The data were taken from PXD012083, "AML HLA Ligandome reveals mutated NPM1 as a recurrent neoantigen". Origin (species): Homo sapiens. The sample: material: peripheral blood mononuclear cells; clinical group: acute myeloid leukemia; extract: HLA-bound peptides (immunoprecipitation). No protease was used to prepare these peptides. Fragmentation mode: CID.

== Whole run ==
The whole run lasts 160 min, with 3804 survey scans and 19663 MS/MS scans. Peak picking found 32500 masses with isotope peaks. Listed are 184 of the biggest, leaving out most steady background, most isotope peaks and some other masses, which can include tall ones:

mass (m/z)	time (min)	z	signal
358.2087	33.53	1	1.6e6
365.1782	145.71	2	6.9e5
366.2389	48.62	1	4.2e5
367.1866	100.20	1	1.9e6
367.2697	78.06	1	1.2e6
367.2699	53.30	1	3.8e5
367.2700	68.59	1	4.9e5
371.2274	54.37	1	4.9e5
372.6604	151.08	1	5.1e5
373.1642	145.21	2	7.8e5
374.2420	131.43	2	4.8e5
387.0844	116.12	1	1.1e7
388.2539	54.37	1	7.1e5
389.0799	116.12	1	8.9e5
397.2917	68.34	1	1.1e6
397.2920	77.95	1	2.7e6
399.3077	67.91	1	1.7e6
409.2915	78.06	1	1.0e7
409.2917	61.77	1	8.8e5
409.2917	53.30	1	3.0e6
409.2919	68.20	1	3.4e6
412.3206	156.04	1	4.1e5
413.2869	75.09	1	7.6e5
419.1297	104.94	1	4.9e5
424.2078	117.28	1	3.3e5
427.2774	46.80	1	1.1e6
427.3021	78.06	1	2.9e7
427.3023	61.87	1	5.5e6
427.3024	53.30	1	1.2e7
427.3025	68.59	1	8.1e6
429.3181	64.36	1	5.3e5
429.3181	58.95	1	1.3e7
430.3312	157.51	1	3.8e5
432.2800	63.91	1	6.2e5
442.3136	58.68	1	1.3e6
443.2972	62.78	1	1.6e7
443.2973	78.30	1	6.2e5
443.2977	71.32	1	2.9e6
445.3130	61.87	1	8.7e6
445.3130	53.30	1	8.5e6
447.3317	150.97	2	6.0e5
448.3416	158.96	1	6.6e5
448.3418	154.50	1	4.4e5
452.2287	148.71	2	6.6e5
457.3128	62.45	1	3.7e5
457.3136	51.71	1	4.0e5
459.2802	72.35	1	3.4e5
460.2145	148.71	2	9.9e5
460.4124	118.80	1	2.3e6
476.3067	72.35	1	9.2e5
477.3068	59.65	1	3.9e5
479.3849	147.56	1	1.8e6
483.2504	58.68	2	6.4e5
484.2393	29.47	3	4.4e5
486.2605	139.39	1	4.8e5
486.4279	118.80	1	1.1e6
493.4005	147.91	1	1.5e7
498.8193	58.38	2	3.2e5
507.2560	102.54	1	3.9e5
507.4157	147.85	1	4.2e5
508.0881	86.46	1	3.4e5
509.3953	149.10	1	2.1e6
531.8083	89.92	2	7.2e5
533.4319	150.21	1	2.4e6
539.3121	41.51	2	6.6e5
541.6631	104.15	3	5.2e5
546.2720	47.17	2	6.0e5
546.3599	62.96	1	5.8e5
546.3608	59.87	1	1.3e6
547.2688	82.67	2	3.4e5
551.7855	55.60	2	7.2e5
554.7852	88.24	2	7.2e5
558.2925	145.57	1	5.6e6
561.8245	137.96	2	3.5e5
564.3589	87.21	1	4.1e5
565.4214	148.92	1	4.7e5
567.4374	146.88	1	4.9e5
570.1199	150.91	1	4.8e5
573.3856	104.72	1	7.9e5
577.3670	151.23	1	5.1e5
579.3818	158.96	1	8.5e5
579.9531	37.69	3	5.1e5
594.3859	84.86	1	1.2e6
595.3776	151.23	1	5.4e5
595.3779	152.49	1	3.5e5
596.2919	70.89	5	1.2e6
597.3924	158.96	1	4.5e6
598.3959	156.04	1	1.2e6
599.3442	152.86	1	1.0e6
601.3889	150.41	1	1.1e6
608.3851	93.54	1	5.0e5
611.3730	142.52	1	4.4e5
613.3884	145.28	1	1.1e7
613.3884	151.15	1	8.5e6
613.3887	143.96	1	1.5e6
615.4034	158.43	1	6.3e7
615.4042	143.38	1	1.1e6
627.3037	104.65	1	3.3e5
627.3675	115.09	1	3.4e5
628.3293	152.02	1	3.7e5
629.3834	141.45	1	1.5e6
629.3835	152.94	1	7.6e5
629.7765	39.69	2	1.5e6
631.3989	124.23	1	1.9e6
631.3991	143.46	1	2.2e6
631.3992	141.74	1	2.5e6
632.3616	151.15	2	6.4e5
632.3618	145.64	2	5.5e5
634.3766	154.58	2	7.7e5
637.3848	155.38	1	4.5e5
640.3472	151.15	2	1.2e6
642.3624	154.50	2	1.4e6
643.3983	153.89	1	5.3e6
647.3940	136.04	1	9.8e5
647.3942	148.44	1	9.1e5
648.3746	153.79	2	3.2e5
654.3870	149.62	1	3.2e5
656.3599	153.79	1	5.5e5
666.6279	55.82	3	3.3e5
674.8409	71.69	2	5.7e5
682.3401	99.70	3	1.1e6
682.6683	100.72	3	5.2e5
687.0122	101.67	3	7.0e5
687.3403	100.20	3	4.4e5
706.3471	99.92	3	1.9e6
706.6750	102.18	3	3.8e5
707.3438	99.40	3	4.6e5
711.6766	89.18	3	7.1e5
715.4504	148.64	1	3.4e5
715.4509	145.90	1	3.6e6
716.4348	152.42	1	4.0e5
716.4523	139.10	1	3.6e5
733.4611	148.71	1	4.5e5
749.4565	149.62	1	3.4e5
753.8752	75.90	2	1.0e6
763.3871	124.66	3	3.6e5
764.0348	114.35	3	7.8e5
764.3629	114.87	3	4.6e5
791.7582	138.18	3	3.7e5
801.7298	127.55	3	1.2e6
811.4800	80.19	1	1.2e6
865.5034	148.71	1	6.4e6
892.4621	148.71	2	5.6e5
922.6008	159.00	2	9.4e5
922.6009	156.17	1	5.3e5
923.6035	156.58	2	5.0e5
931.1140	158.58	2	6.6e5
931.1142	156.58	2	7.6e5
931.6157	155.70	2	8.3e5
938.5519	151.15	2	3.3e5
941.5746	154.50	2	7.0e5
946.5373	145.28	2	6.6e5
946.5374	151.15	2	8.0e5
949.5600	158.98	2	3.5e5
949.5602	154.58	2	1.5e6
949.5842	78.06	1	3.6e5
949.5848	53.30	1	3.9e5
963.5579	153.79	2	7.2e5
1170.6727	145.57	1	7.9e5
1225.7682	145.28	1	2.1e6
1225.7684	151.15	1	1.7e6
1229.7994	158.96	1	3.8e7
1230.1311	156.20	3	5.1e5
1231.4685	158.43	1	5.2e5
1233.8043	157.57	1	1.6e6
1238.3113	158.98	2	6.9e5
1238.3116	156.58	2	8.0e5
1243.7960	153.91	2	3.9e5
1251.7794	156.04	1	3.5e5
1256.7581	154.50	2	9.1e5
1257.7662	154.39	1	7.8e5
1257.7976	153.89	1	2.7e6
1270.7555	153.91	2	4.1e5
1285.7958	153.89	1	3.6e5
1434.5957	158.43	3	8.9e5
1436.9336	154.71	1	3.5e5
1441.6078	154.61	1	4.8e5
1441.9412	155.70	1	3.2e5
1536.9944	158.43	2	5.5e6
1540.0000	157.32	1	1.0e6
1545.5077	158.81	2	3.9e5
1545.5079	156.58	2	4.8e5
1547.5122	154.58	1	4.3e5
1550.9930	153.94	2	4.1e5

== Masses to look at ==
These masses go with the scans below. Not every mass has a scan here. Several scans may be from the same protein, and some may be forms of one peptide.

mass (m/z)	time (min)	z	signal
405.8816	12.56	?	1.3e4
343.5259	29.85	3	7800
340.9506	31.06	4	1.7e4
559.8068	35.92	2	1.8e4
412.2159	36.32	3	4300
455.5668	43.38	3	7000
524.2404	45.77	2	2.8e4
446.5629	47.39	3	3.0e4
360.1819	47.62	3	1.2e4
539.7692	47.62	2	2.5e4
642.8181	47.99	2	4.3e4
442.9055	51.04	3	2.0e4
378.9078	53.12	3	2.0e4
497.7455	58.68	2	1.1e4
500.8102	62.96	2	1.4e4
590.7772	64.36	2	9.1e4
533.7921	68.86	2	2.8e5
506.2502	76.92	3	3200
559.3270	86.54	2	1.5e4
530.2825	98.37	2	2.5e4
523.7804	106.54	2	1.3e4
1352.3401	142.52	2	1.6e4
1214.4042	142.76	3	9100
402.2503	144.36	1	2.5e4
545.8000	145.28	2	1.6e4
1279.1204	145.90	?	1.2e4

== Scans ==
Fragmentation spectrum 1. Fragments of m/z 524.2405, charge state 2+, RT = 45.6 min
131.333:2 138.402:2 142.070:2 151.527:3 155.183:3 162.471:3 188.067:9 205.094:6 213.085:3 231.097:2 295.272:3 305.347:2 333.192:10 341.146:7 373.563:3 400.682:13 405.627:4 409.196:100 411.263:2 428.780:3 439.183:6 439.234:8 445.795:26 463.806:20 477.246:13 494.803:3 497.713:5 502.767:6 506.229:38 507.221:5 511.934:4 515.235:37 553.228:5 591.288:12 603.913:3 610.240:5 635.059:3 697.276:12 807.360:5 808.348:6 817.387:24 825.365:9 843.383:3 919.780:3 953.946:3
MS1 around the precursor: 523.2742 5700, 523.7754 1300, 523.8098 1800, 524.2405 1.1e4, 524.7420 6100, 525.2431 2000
Peak assignments:
213.085 b2-H2O
231.097 b2
333.192 y2
341.146 int. PEN
400.682 y7-NH3^2
409.196 y7^2
439.183 b4-H2O
477.246 y4
515.235 parent-H2O^2
553.228 b5-H2O
591.288 y5
697.276 b7-H2O
817.387 y7
843.383 b8
Rank 1: ETPENGSKW, 0.99
From: T-cell surface protein tactile (CD96, P40200)

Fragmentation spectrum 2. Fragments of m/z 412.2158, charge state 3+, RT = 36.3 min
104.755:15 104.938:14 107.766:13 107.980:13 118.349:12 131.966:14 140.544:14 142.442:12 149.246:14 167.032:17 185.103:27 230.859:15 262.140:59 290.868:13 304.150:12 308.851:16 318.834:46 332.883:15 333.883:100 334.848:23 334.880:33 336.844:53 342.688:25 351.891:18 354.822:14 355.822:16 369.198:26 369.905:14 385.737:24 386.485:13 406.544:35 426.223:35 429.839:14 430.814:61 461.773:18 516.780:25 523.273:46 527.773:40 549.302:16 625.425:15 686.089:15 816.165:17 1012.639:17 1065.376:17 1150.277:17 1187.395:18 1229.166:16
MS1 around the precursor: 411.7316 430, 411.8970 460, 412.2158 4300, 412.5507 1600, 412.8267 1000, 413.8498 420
Peak assignments:
185.103 y3^2
262.140 y5^2
369.198 y3
406.544 parent-NH3^3
426.223 y4
523.273 y5
549.302 b5
Rank 1: SGYKIYPGHGR, 0.90
From: Large ribosomal subunit protein eL24 (RPL24, P83731)

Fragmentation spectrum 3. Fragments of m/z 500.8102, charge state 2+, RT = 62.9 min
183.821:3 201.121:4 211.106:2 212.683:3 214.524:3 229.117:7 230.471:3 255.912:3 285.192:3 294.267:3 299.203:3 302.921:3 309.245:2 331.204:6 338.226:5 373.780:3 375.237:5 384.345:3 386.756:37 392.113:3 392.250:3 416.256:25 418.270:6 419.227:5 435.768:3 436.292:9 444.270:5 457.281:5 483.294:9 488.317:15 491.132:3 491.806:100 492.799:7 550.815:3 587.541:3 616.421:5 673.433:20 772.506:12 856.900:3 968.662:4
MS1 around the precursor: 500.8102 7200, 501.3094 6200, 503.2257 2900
Peak assignments:
201.121 a2
211.106 b2-H2O
229.117 b2
285.192 int. VGK
375.237 y3
386.756 y7^2
436.292 y8^2
488.317 y4
491.806 parent-H2O^2
616.421 y5
673.433 y6
772.506 y7
Rank 1: EVVGKIRSL, 0.98
From: Inactive tyrosine-protein kinase PEAK1 (PEAK1, Q9H792)

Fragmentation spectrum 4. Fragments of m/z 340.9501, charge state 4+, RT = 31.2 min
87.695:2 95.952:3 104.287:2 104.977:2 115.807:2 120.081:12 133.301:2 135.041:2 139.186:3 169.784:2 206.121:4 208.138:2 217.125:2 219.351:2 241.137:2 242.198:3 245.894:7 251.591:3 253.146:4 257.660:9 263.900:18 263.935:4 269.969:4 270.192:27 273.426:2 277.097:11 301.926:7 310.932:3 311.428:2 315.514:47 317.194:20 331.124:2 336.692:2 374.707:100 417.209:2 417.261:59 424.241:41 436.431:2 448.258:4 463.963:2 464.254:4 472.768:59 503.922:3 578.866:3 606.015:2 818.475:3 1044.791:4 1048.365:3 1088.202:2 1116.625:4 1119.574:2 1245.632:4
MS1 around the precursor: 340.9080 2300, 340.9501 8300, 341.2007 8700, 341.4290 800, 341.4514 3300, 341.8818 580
Peak assignments:
120.081 immonium F
242.198 a2
253.146 y4^2
257.660 b4^2
270.192 b2
301.926 y10^4
315.514 y8^3
317.194 y5^2
336.692 parent-NH3^4
374.707 y6^2
417.261 b3
424.241 y7^2
464.254 y8-NH3^2
472.768 y8^2
Rank 1: RIFPVDKSRSR, 0.99
From: DDB1- and CUL4-associated factor 13 (DCAF13, Q9NV06)

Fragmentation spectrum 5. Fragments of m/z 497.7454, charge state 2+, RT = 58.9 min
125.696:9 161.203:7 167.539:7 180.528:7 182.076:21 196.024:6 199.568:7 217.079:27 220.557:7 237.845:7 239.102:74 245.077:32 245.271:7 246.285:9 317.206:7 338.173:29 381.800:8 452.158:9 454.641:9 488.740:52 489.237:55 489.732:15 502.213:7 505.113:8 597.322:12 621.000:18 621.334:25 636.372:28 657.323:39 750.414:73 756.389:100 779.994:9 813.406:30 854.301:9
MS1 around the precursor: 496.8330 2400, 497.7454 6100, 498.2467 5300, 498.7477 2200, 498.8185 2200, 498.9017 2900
Peak assignments:
217.079 a2
239.102 y2
245.077 b2
338.173 y3
488.740 parent-H2O^2
489.237 parent-NH3^2
636.372 y6
657.323 b6
750.414 y7
756.389 b7
813.406 b8
Rank 1: DENGKIVGY, 0.99
From: N-alpha-acetyltransferase 10 (NAA10, P41227)

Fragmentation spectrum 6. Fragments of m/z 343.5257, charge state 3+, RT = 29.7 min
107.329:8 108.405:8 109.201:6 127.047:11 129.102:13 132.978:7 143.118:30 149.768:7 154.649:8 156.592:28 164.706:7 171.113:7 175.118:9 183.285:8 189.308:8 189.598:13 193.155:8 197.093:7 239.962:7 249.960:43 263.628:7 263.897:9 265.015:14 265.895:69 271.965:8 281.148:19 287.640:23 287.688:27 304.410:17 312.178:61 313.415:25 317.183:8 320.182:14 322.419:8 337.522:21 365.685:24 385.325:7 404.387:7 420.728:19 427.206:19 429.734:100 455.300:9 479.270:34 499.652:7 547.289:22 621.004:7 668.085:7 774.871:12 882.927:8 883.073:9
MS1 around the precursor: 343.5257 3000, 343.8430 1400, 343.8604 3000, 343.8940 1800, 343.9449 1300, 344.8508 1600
Peak assignments:
143.118 a2
156.592 y2^2
171.113 b2
175.118 y1
287.640 y4^2
312.178 y2
337.522 parent-H2O^3
365.685 y6^2
420.728 y7-H2O^2
427.206 y3
429.734 y7^2
455.300 b5
479.270 y8^2
Rank 1: AVKGVFDHR, 0.99
From: Sorting nexin-2 (SNX2, O60749)

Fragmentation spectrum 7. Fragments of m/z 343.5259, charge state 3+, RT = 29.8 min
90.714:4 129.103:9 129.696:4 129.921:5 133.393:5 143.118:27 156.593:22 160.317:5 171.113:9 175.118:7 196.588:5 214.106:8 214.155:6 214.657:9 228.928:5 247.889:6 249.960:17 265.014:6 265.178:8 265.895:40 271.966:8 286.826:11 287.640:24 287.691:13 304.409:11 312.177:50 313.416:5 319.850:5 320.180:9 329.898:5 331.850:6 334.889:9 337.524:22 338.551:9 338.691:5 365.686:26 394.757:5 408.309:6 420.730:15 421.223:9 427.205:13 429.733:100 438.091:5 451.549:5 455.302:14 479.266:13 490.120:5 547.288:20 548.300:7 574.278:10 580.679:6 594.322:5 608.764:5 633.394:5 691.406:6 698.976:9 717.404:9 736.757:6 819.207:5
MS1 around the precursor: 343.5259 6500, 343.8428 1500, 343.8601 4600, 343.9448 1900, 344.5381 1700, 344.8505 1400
The same precursor as scan 6 and at about the same time. The peaks in common include that scan's y1, y2, y2^2, y3, y4^2, y6^2, y7^2 and y8^2.
Peak assignments:
143.118 a2
156.593 y2^2
171.113 b2
175.118 y1
214.106 y3^2
286.826 y7^3
287.640 y4^2
312.177 y2
319.850 y8^3
337.524 parent-H2O^3
365.686 y6^2
420.730 y7-H2O^2
421.223 y7-NH3^2
427.205 y3
429.733 y7^2
455.302 b5
479.266 y8^2
574.278 y4
Rank 1: AVKGVFDHR, 0.99
From: Sorting nexin-2 (SNX2, O60749)

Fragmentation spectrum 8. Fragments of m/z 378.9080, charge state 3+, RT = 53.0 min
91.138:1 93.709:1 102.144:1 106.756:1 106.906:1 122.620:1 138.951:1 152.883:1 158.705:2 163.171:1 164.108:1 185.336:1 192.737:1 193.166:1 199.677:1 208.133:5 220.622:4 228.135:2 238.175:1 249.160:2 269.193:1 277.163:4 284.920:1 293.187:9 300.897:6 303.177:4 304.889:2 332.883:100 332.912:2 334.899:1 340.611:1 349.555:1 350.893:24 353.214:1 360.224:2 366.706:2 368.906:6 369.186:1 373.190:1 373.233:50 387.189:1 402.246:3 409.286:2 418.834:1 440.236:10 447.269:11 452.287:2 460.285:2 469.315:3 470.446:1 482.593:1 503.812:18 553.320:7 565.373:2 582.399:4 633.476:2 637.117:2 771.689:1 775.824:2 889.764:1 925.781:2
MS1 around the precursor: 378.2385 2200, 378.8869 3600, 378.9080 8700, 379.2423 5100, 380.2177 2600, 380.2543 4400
Peak assignments:
220.622 y3^2
277.163 y4^2
303.177 y2
373.233 parent-NH3^3
440.236 y3
447.269 y7^2
452.287 b4-NH3
469.315 b4
503.812 y8^2
553.320 y4
565.373 b5-NH3
582.399 b5
Rank 1: KINLIIHQR, 0.99
From: Zinc finger protein 777 (ZNF777, Q9ULD5)

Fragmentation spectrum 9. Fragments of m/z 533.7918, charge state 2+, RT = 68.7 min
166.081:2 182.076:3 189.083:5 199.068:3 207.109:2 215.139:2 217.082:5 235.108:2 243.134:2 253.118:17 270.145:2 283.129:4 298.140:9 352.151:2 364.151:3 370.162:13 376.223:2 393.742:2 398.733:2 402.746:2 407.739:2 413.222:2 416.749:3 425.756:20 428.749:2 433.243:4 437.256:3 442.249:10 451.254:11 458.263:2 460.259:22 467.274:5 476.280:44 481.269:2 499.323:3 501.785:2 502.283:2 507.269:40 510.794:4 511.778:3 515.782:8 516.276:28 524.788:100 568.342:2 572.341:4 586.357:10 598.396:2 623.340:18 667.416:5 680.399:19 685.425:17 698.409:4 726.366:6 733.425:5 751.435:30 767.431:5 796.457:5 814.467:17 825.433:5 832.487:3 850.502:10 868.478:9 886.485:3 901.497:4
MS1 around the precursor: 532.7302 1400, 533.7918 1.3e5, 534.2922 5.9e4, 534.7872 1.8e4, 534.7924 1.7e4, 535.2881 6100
Peak assignments:
217.082 b2
235.108 y2-H2O
253.118 y2
298.140 b3-H2O
364.151 y3-H2O
376.223 y6^2
398.733 b7-H2O^2
407.739 b7^2
416.749 y7-H2O^2
425.756 y7^2
442.249 b8-H2O^2
451.254 b8^2
458.263 int. KIES
467.274 y8-H2O^2
476.280 y8^2
499.323 int. KKIE
524.788 parent-H2O^2
572.341 b5
623.340 y5
667.416 b6-H2O
685.425 b6
733.425 y6-H2O
751.435 y6
796.457 b7-H2O
814.467 b7
832.487 y7-H2O
850.502 y7
901.497 b8
Rank 1: DTVKKIESF, 0.99
From: E3 SUMO-protein ligase RanBP2 (RANBP2, P49792)
Likely interfering peptide: EIVKEVSTY, charge 2, m/z 534.28; its peaks: b2 243.134, y2 283.129, y3 370.162, b6 698.409, y6 726.366, y7 825.433, b8 886.485

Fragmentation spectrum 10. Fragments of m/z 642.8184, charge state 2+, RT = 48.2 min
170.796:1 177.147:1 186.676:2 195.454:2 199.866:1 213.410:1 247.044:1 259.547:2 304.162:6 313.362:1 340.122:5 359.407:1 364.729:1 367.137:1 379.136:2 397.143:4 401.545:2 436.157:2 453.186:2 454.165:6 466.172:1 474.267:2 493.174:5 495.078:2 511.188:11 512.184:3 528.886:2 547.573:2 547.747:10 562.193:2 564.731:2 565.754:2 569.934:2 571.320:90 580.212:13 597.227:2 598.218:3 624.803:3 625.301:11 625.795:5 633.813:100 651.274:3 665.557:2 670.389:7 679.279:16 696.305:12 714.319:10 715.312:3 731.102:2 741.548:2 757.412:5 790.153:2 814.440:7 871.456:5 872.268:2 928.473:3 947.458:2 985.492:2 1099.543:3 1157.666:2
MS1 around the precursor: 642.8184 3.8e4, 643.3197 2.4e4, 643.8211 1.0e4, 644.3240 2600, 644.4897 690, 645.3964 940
Peak assignments:
304.162 y2
340.122 b5-NH3
397.143 b6-NH3
453.186 b7-H2O
454.165 b7-NH3
474.267 y4
511.188 b8-NH3
571.320 y5
597.227 b9-H2O
598.218 b9-NH3
633.813 parent-H2O^2
670.389 y6
696.305 b10-H2O
714.319 b10
757.412 y7
814.440 y8
871.456 y9
928.473 y10
985.492 y11
1099.543 y13
Rank 1: QGGGGGGGSVPGIER, 0.99
From: Heterogeneous nuclear ribonucleoprotein M (HNRNPM, P52272)

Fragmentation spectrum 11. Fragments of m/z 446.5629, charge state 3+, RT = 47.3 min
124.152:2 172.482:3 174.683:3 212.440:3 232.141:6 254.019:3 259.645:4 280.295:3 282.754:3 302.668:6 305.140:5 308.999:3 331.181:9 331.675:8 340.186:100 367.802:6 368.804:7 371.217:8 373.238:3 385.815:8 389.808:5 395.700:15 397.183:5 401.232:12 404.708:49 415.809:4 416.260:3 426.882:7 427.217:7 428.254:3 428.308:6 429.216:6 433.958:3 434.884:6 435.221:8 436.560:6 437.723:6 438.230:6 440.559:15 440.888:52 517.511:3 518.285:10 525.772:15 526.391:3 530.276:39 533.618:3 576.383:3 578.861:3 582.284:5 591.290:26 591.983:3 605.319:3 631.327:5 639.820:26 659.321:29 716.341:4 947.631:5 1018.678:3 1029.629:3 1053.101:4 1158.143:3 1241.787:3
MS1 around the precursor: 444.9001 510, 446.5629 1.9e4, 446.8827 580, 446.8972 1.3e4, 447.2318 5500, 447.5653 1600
Peak assignments:
232.141 y2
259.645 y4-NH3^2
302.668 y5-H2O^2
331.181 y6-H2O^2
331.675 y6-NH3^2
340.186 y6^2
371.217 y3-NH3
373.238 a3
395.700 y7-H2O^2
401.232 b3
404.708 y7^2
440.559 parent-H2O^3
440.888 parent-NH3^3
518.285 y4-NH3
525.772 y9^2
530.276 b4
582.284 b10^2
591.290 y10^2
605.319 y5-NH3
631.327 a5
659.321 b5
716.341 b6
Rank 1: RMLEEGSFRGR, 0.99
From: Derlin-3 (DERL3, Q96Q80) (or a close relative)

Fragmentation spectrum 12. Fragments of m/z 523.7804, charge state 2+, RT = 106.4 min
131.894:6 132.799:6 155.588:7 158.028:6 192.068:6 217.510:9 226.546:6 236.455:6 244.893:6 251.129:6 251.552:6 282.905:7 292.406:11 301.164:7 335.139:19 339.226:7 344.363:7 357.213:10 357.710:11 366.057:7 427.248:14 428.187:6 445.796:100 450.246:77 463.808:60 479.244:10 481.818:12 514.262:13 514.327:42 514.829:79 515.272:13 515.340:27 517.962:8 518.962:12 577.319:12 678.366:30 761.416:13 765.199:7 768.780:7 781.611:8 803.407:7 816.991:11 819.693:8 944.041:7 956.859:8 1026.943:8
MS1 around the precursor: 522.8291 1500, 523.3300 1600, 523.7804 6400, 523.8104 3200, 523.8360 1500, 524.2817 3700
Peak assignments: none
Rank 1: unidentified

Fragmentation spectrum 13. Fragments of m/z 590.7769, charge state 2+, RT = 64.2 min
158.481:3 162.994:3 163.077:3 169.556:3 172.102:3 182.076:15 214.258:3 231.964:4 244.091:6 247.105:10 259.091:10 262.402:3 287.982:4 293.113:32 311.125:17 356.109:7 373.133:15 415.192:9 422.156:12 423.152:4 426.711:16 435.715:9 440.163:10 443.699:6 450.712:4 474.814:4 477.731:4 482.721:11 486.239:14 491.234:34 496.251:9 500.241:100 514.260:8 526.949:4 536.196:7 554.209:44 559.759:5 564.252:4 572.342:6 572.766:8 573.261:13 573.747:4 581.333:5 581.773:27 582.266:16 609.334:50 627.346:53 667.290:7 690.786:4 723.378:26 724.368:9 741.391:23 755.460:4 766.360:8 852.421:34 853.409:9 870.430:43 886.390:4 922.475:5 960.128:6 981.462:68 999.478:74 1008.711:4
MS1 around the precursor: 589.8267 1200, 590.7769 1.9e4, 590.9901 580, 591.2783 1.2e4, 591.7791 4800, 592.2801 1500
Peak assignments:
244.091 int. NE
259.091 b2
293.113 y2-H2O
311.125 y2
373.133 int. NEE
415.192 b3
422.156 y3-H2O
426.711 b7-H2O^2
435.715 b7^2
440.163 y3
491.234 b8-H2O^2
496.251 b4-H2O
500.241 b8^2
514.260 b4
536.196 y4-H2O
554.209 y4
581.773 parent-H2O^2
582.266 parent-NH3^2
609.334 b5-H2O
627.346 b5
667.290 y5
723.378 b6-H2O
724.368 b6-NH3
741.391 b6
766.360 y6
852.421 b7-H2O
853.409 b7-NH3
870.430 b7
922.475 y7
981.462 b8-H2O
999.478 b8
Rank 1: EERVINEEY, 0.99
From: Histone-binding protein RBBP4 (RBBP4, Q09028) (or a close relative)

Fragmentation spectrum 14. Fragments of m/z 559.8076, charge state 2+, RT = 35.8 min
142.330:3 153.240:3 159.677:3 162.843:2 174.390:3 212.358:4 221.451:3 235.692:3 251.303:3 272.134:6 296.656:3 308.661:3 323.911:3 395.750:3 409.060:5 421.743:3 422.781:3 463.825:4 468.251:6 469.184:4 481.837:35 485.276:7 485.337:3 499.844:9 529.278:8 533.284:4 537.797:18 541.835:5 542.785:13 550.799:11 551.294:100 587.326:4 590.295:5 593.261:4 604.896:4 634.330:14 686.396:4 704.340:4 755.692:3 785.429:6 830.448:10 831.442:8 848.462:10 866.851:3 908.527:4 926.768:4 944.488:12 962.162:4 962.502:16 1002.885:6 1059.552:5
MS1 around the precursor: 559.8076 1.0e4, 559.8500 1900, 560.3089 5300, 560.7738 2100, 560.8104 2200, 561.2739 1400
Peak assignments:
272.134 y2-NH3
308.661 b5-H2O^2
468.251 y4-NH3
485.276 y4
533.284 b4
550.799 parent-H2O^2
551.294 parent-NH3^2
634.330 b5
830.448 b7
831.442 y7-NH3
848.462 y7
944.488 b8
962.502 y8
Rank 1: RNYVTPVNR, 0.99
From: Growth factor receptor-bound protein 2 (GRB2, P62993)

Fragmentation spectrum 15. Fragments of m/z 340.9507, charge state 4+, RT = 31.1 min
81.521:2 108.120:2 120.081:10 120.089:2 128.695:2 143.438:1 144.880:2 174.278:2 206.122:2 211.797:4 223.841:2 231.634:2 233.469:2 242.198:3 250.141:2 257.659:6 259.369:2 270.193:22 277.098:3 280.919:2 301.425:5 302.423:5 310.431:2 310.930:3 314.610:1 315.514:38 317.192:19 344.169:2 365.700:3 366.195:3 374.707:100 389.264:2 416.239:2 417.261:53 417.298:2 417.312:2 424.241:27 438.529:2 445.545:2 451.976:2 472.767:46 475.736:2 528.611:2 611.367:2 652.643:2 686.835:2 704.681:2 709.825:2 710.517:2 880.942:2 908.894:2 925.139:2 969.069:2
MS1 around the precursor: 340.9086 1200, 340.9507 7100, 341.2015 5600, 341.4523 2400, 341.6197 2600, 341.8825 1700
The same precursor as scan 4 and at about the same time. Recurring here: scan 4's b2, b3, b4^2, y5^2, y6^2, y7^2, y8^2 and y8^3.
Peak assignments:
120.081 immonium F
211.797 y5^3
242.198 a2
250.141 y6^3
257.659 b4^2
270.193 b2
315.514 y8^3
317.192 y5^2
365.700 y6-H2O^2
366.195 y6-NH3^2
374.707 y6^2
389.264 a3
417.261 b3
424.241 y7^2
472.767 y8^2
Rank 1: RIFPVDKSRSR, 0.99
From: DDB1- and CUL4-associated factor 13 (DCAF13, Q9NV06)

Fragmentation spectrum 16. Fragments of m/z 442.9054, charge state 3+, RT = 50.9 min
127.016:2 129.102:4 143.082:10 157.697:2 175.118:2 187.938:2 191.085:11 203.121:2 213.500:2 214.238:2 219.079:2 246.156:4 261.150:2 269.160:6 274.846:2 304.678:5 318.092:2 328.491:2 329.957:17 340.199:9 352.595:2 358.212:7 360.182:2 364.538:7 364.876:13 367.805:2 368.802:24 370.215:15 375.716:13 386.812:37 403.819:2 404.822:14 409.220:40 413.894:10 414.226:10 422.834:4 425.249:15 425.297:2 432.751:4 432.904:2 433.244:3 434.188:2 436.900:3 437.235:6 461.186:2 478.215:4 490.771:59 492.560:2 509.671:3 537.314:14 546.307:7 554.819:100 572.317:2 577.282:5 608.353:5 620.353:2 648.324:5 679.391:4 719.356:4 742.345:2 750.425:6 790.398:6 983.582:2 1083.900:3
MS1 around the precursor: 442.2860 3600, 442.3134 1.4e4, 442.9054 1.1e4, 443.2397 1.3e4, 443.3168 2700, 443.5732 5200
Peak assignments:
143.082 int. AA
175.118 y1
191.085 a2
219.079 b2
246.156 y2
269.160 y4^2
304.678 y5^2
340.199 y6^2
360.182 b7^2
370.215 y10^3
375.716 y7^2
409.220 y3
413.894 y11^3
414.226 y11^3 13C
425.249 y8^2
436.900 parent-H2O^3
437.235 parent-NH3^3
461.186 b4-NH3
478.215 b4
490.771 y9^2
537.314 y4
546.307 y10-NH3^2
554.819 y10^2
577.282 b5
608.353 y5
648.324 b6
679.391 y6
719.356 b7
750.425 y7
790.398 b8
Rank 1: SMKMVAAAKYAR, 0.99
From: ATP synthase F(1) complex subunit gamma, mitochondrial (ATP5F1C, P36542)

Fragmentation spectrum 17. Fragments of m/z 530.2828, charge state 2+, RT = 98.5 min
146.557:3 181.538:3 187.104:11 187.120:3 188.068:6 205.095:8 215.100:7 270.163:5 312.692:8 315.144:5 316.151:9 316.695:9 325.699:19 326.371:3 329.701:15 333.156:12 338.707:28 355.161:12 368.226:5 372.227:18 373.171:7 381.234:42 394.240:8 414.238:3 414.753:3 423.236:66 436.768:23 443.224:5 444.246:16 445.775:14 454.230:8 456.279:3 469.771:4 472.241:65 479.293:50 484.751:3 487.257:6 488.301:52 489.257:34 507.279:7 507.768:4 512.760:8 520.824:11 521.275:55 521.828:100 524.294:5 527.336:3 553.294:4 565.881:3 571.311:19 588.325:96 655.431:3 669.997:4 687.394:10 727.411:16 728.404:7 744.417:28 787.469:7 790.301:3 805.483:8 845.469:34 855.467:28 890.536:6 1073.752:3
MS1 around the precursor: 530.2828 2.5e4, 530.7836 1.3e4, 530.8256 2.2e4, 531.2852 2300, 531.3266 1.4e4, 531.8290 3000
Peak assignments:
205.095 y1
215.100 b2
315.144 y2-H2O
316.151 b3
333.156 y2
355.161 b4-H2O
373.171 b4
423.236 y7^2
444.246 a5
454.230 b5-H2O
472.241 b5
489.257 y3
521.275 parent-H2O^2
553.294 b6-H2O
571.311 b6
588.325 y4
687.394 y5
727.411 b7
744.417 y6
845.469 y7
855.467 b8
Rank 1: DVTGVVRQW, 0.99
From: Transforming growth factor beta-1 proprotein (TGFB1, P01137)

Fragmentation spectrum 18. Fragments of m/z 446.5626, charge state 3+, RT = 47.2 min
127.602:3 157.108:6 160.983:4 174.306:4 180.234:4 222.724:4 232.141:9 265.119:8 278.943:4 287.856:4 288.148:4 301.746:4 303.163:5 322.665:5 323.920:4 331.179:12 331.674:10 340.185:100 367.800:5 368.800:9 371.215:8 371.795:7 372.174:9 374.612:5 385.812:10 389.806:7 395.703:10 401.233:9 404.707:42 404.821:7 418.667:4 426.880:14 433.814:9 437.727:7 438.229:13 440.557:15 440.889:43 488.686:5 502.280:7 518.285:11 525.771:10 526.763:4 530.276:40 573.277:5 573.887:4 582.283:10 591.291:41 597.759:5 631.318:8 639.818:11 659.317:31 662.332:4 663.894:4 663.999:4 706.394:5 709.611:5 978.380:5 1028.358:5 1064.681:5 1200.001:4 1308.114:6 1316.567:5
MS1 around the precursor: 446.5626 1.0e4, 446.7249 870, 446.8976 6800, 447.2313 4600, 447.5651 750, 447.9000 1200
Same precursor as scan 11 and at about the same time. Recurring here: that scan's b4, b5, b10^2, y2, y6^2, y7^2, y9^2 and y10^2.
Peak assignments:
157.108 y1-H2O
232.141 y2
288.148 b2
303.163 y5-NH3^2
331.179 y6-H2O^2
331.674 y6-NH3^2
340.185 y6^2
371.215 y3-NH3
372.174 int. LEE
395.703 y7-H2O^2
401.233 b3
404.707 y7^2
440.557 parent-H2O^3
440.889 parent-NH3^3
502.280 a4
518.285 y4-NH3
525.771 y9^2
530.276 b4
573.277 b10-H2O^2
582.283 b10^2
591.291 y10^2
659.317 b5
662.332 y6-NH3
Rank 1: RMLEEGSFRGR, 0.99
From: Derlin-3 (DERL3, Q96Q80) (or a close relative)

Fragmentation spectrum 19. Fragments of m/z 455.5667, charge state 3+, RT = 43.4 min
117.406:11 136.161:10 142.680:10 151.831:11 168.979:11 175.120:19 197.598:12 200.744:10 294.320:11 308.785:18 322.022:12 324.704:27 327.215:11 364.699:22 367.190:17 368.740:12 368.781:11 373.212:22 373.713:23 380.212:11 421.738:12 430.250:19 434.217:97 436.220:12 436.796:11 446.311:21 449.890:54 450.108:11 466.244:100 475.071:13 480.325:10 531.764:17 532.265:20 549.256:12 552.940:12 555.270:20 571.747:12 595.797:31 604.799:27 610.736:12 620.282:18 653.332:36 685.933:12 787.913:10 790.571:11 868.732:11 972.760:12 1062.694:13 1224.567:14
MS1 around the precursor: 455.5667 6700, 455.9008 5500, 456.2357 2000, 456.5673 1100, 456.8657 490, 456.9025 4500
Peak assignments:
175.120 y1
327.215 b3
364.699 b6-NH3^2
373.212 b6^2
434.217 y3
449.890 parent-NH3^3
466.244 b8^2
531.764 b9^2
532.265 b9^2 13C
549.256 y4
555.270 y9^2
595.797 b10^2
604.799 y10^2
620.282 y5
Rank 1: RVAFRDADMQR, 0.99
From: Cytoplasmic 60S subunit biogenesis factor ZNF622 (ZNF622, Q969S3)

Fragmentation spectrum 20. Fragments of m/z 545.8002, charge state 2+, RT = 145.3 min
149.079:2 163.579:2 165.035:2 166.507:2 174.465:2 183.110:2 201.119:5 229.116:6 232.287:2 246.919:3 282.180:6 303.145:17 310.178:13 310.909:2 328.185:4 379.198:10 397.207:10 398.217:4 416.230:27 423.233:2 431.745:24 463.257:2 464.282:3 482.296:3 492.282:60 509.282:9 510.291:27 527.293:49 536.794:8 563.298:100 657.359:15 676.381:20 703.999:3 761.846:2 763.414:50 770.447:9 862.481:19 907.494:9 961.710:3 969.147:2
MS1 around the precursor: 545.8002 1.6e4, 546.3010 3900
Peak assignments:
229.116 b2
303.145 y2
310.178 b3-H2O
328.185 b3
397.207 b4-H2O
398.217 y3-H2O
416.230 y3
431.745 y7^2
463.257 b8^2
510.291 b5-H2O
536.794 parent-H2O^2
563.298 y4
657.359 b6-H2O
676.381 y5
763.414 y6
770.447 b7-H2O
862.481 y7
Rank 1: EVVSLFLHF, 0.99
From: BTB/POZ domain-containing protein 2 (BTBD2, Q9BX70)

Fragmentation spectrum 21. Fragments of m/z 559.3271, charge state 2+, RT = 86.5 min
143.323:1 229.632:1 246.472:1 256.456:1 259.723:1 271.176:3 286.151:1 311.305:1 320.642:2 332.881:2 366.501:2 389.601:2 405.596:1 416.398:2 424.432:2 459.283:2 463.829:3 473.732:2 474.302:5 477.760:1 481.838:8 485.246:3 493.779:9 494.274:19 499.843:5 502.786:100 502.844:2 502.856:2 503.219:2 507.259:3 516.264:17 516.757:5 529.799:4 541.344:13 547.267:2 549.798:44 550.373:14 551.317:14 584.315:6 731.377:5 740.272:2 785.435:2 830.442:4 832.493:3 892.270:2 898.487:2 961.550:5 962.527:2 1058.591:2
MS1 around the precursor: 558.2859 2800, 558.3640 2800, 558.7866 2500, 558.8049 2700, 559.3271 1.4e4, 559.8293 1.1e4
Peak assignments:
271.176 y2-NH3
286.151 b2
485.246 b4
493.779 b8^2
584.315 b5
731.377 b6
830.442 b7
832.493 y7
961.550 y8
Rank 1: REAQVFVRL, 0.90
From: Protein unc-13 homolog D (UNC13D, Q70J99)

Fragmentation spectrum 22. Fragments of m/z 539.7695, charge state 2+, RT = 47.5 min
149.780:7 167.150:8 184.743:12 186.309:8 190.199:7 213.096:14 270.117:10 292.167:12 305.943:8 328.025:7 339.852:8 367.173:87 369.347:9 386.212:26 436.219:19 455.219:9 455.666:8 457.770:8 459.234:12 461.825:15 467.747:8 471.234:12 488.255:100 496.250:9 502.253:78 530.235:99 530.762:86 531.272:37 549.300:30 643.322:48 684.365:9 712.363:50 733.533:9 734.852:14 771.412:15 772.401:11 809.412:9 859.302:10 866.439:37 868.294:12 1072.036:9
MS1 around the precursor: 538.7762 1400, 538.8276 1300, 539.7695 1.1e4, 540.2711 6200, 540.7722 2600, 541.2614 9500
Compared with scan 2, this peptide measures about 156.10 Da lighter. The peaks in common include scan 2's b5. Moved by the same mass: scan 2's y3 to 213.096 (y2 here), y4 to 270.117 (y3 here), y5 to 367.173 (y4 here).
Peak assignments:
213.096 y2
270.117 y3
292.167 int. YK
367.173 y4
386.212 y7^2
436.219 b4
459.234 y8-NH3^2
467.747 y8^2
496.250 y9^2
502.253 b9^2
530.235 y5
530.762 parent-H2O^2
549.300 b5
643.322 y6
712.363 b6
771.412 y7
809.412 b7
866.439 b8
Rank 1: SGYKIYPGHG, 0.99
From: Large ribosomal subunit protein eL24 (RPL24, P83731)

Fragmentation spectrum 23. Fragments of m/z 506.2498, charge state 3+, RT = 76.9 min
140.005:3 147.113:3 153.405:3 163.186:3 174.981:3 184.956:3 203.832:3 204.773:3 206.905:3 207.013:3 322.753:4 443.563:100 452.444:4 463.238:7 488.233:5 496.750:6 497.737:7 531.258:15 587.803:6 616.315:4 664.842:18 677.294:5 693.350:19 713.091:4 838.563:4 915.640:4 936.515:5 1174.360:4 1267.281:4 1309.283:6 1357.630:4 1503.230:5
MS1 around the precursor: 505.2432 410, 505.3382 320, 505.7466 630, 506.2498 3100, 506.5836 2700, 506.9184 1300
Peak assignments:
443.563 y13^3
531.258 y10^2
587.803 y11^2
616.315 y12^2
664.842 y13^2
677.294 y7
693.350 y14^2
Rank 1: MGPGIDRLGGAGMER, 0.90
From: Heterogeneous nuclear ribonucleoprotein M (HNRNPM, P52272)

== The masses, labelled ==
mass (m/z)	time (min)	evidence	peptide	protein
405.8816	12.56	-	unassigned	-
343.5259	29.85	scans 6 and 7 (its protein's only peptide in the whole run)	AVKGVFDHR	SNX2 (rests on one peptide)
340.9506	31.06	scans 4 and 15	RIFPVDKSRSR	DCAF13
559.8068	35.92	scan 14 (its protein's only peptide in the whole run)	RNYVTPVNR	GRB2 (rests on one peptide)
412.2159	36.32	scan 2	SGYKIYPGHGR	RPL24
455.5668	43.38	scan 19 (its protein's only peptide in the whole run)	RVAFRDADMQR	ZNF622 (rests on one peptide)
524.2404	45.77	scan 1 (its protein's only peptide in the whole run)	ETPENGSKW	CD96 (rests on one peptide)
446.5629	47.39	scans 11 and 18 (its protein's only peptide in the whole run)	RMLEEGSFRGR	DERL3 (or a close relative) (rests on one peptide)
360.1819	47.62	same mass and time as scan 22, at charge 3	SGYKIYPGHG	RPL24
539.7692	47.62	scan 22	SGYKIYPGHG	RPL24
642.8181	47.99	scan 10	QGGGGGGGSVPGIER	HNRNPM
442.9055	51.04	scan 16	SMKMVAAAKYAR	ATP5F1C
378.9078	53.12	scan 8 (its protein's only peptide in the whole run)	KINLIIHQR	ZNF777 (rests on one peptide)
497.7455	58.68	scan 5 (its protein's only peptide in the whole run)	DENGKIVGY	NAA10 (rests on one peptide)
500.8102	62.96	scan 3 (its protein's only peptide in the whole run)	EVVGKIRSL	PEAK1 (rests on one peptide)
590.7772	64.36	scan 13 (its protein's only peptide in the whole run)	EERVINEEY	RBBP4 (or a close relative) (rests on one peptide)
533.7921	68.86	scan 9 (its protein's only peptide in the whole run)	DTVKKIESF	RANBP2 (rests on one peptide)
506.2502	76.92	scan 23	MGPGIDRLGGAGMER	HNRNPM
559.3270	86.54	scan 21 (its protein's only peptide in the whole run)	REAQVFVRL	UNC13D (rests on one peptide)
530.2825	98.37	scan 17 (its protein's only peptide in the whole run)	DVTGVVRQW	TGFB1 (rests on one peptide)
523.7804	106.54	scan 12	unassigned	-
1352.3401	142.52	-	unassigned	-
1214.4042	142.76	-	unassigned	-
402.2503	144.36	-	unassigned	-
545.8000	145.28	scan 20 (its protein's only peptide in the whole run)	EVVSLFLHF	BTBD2 (rests on one peptide)
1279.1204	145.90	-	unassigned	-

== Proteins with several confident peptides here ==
- Scans 2 and 22: 2 peptides of Large ribosomal subunit protein eL24 (RPL24, P83731). These scans cover residues 9-19 of its 157 residues.
- Scans 10 and 23: 2 peptides of Heterogeneous nuclear ribonucleoprotein M (HNRNPM, P52272). These scans cover residues 389-418 of its 730 residues.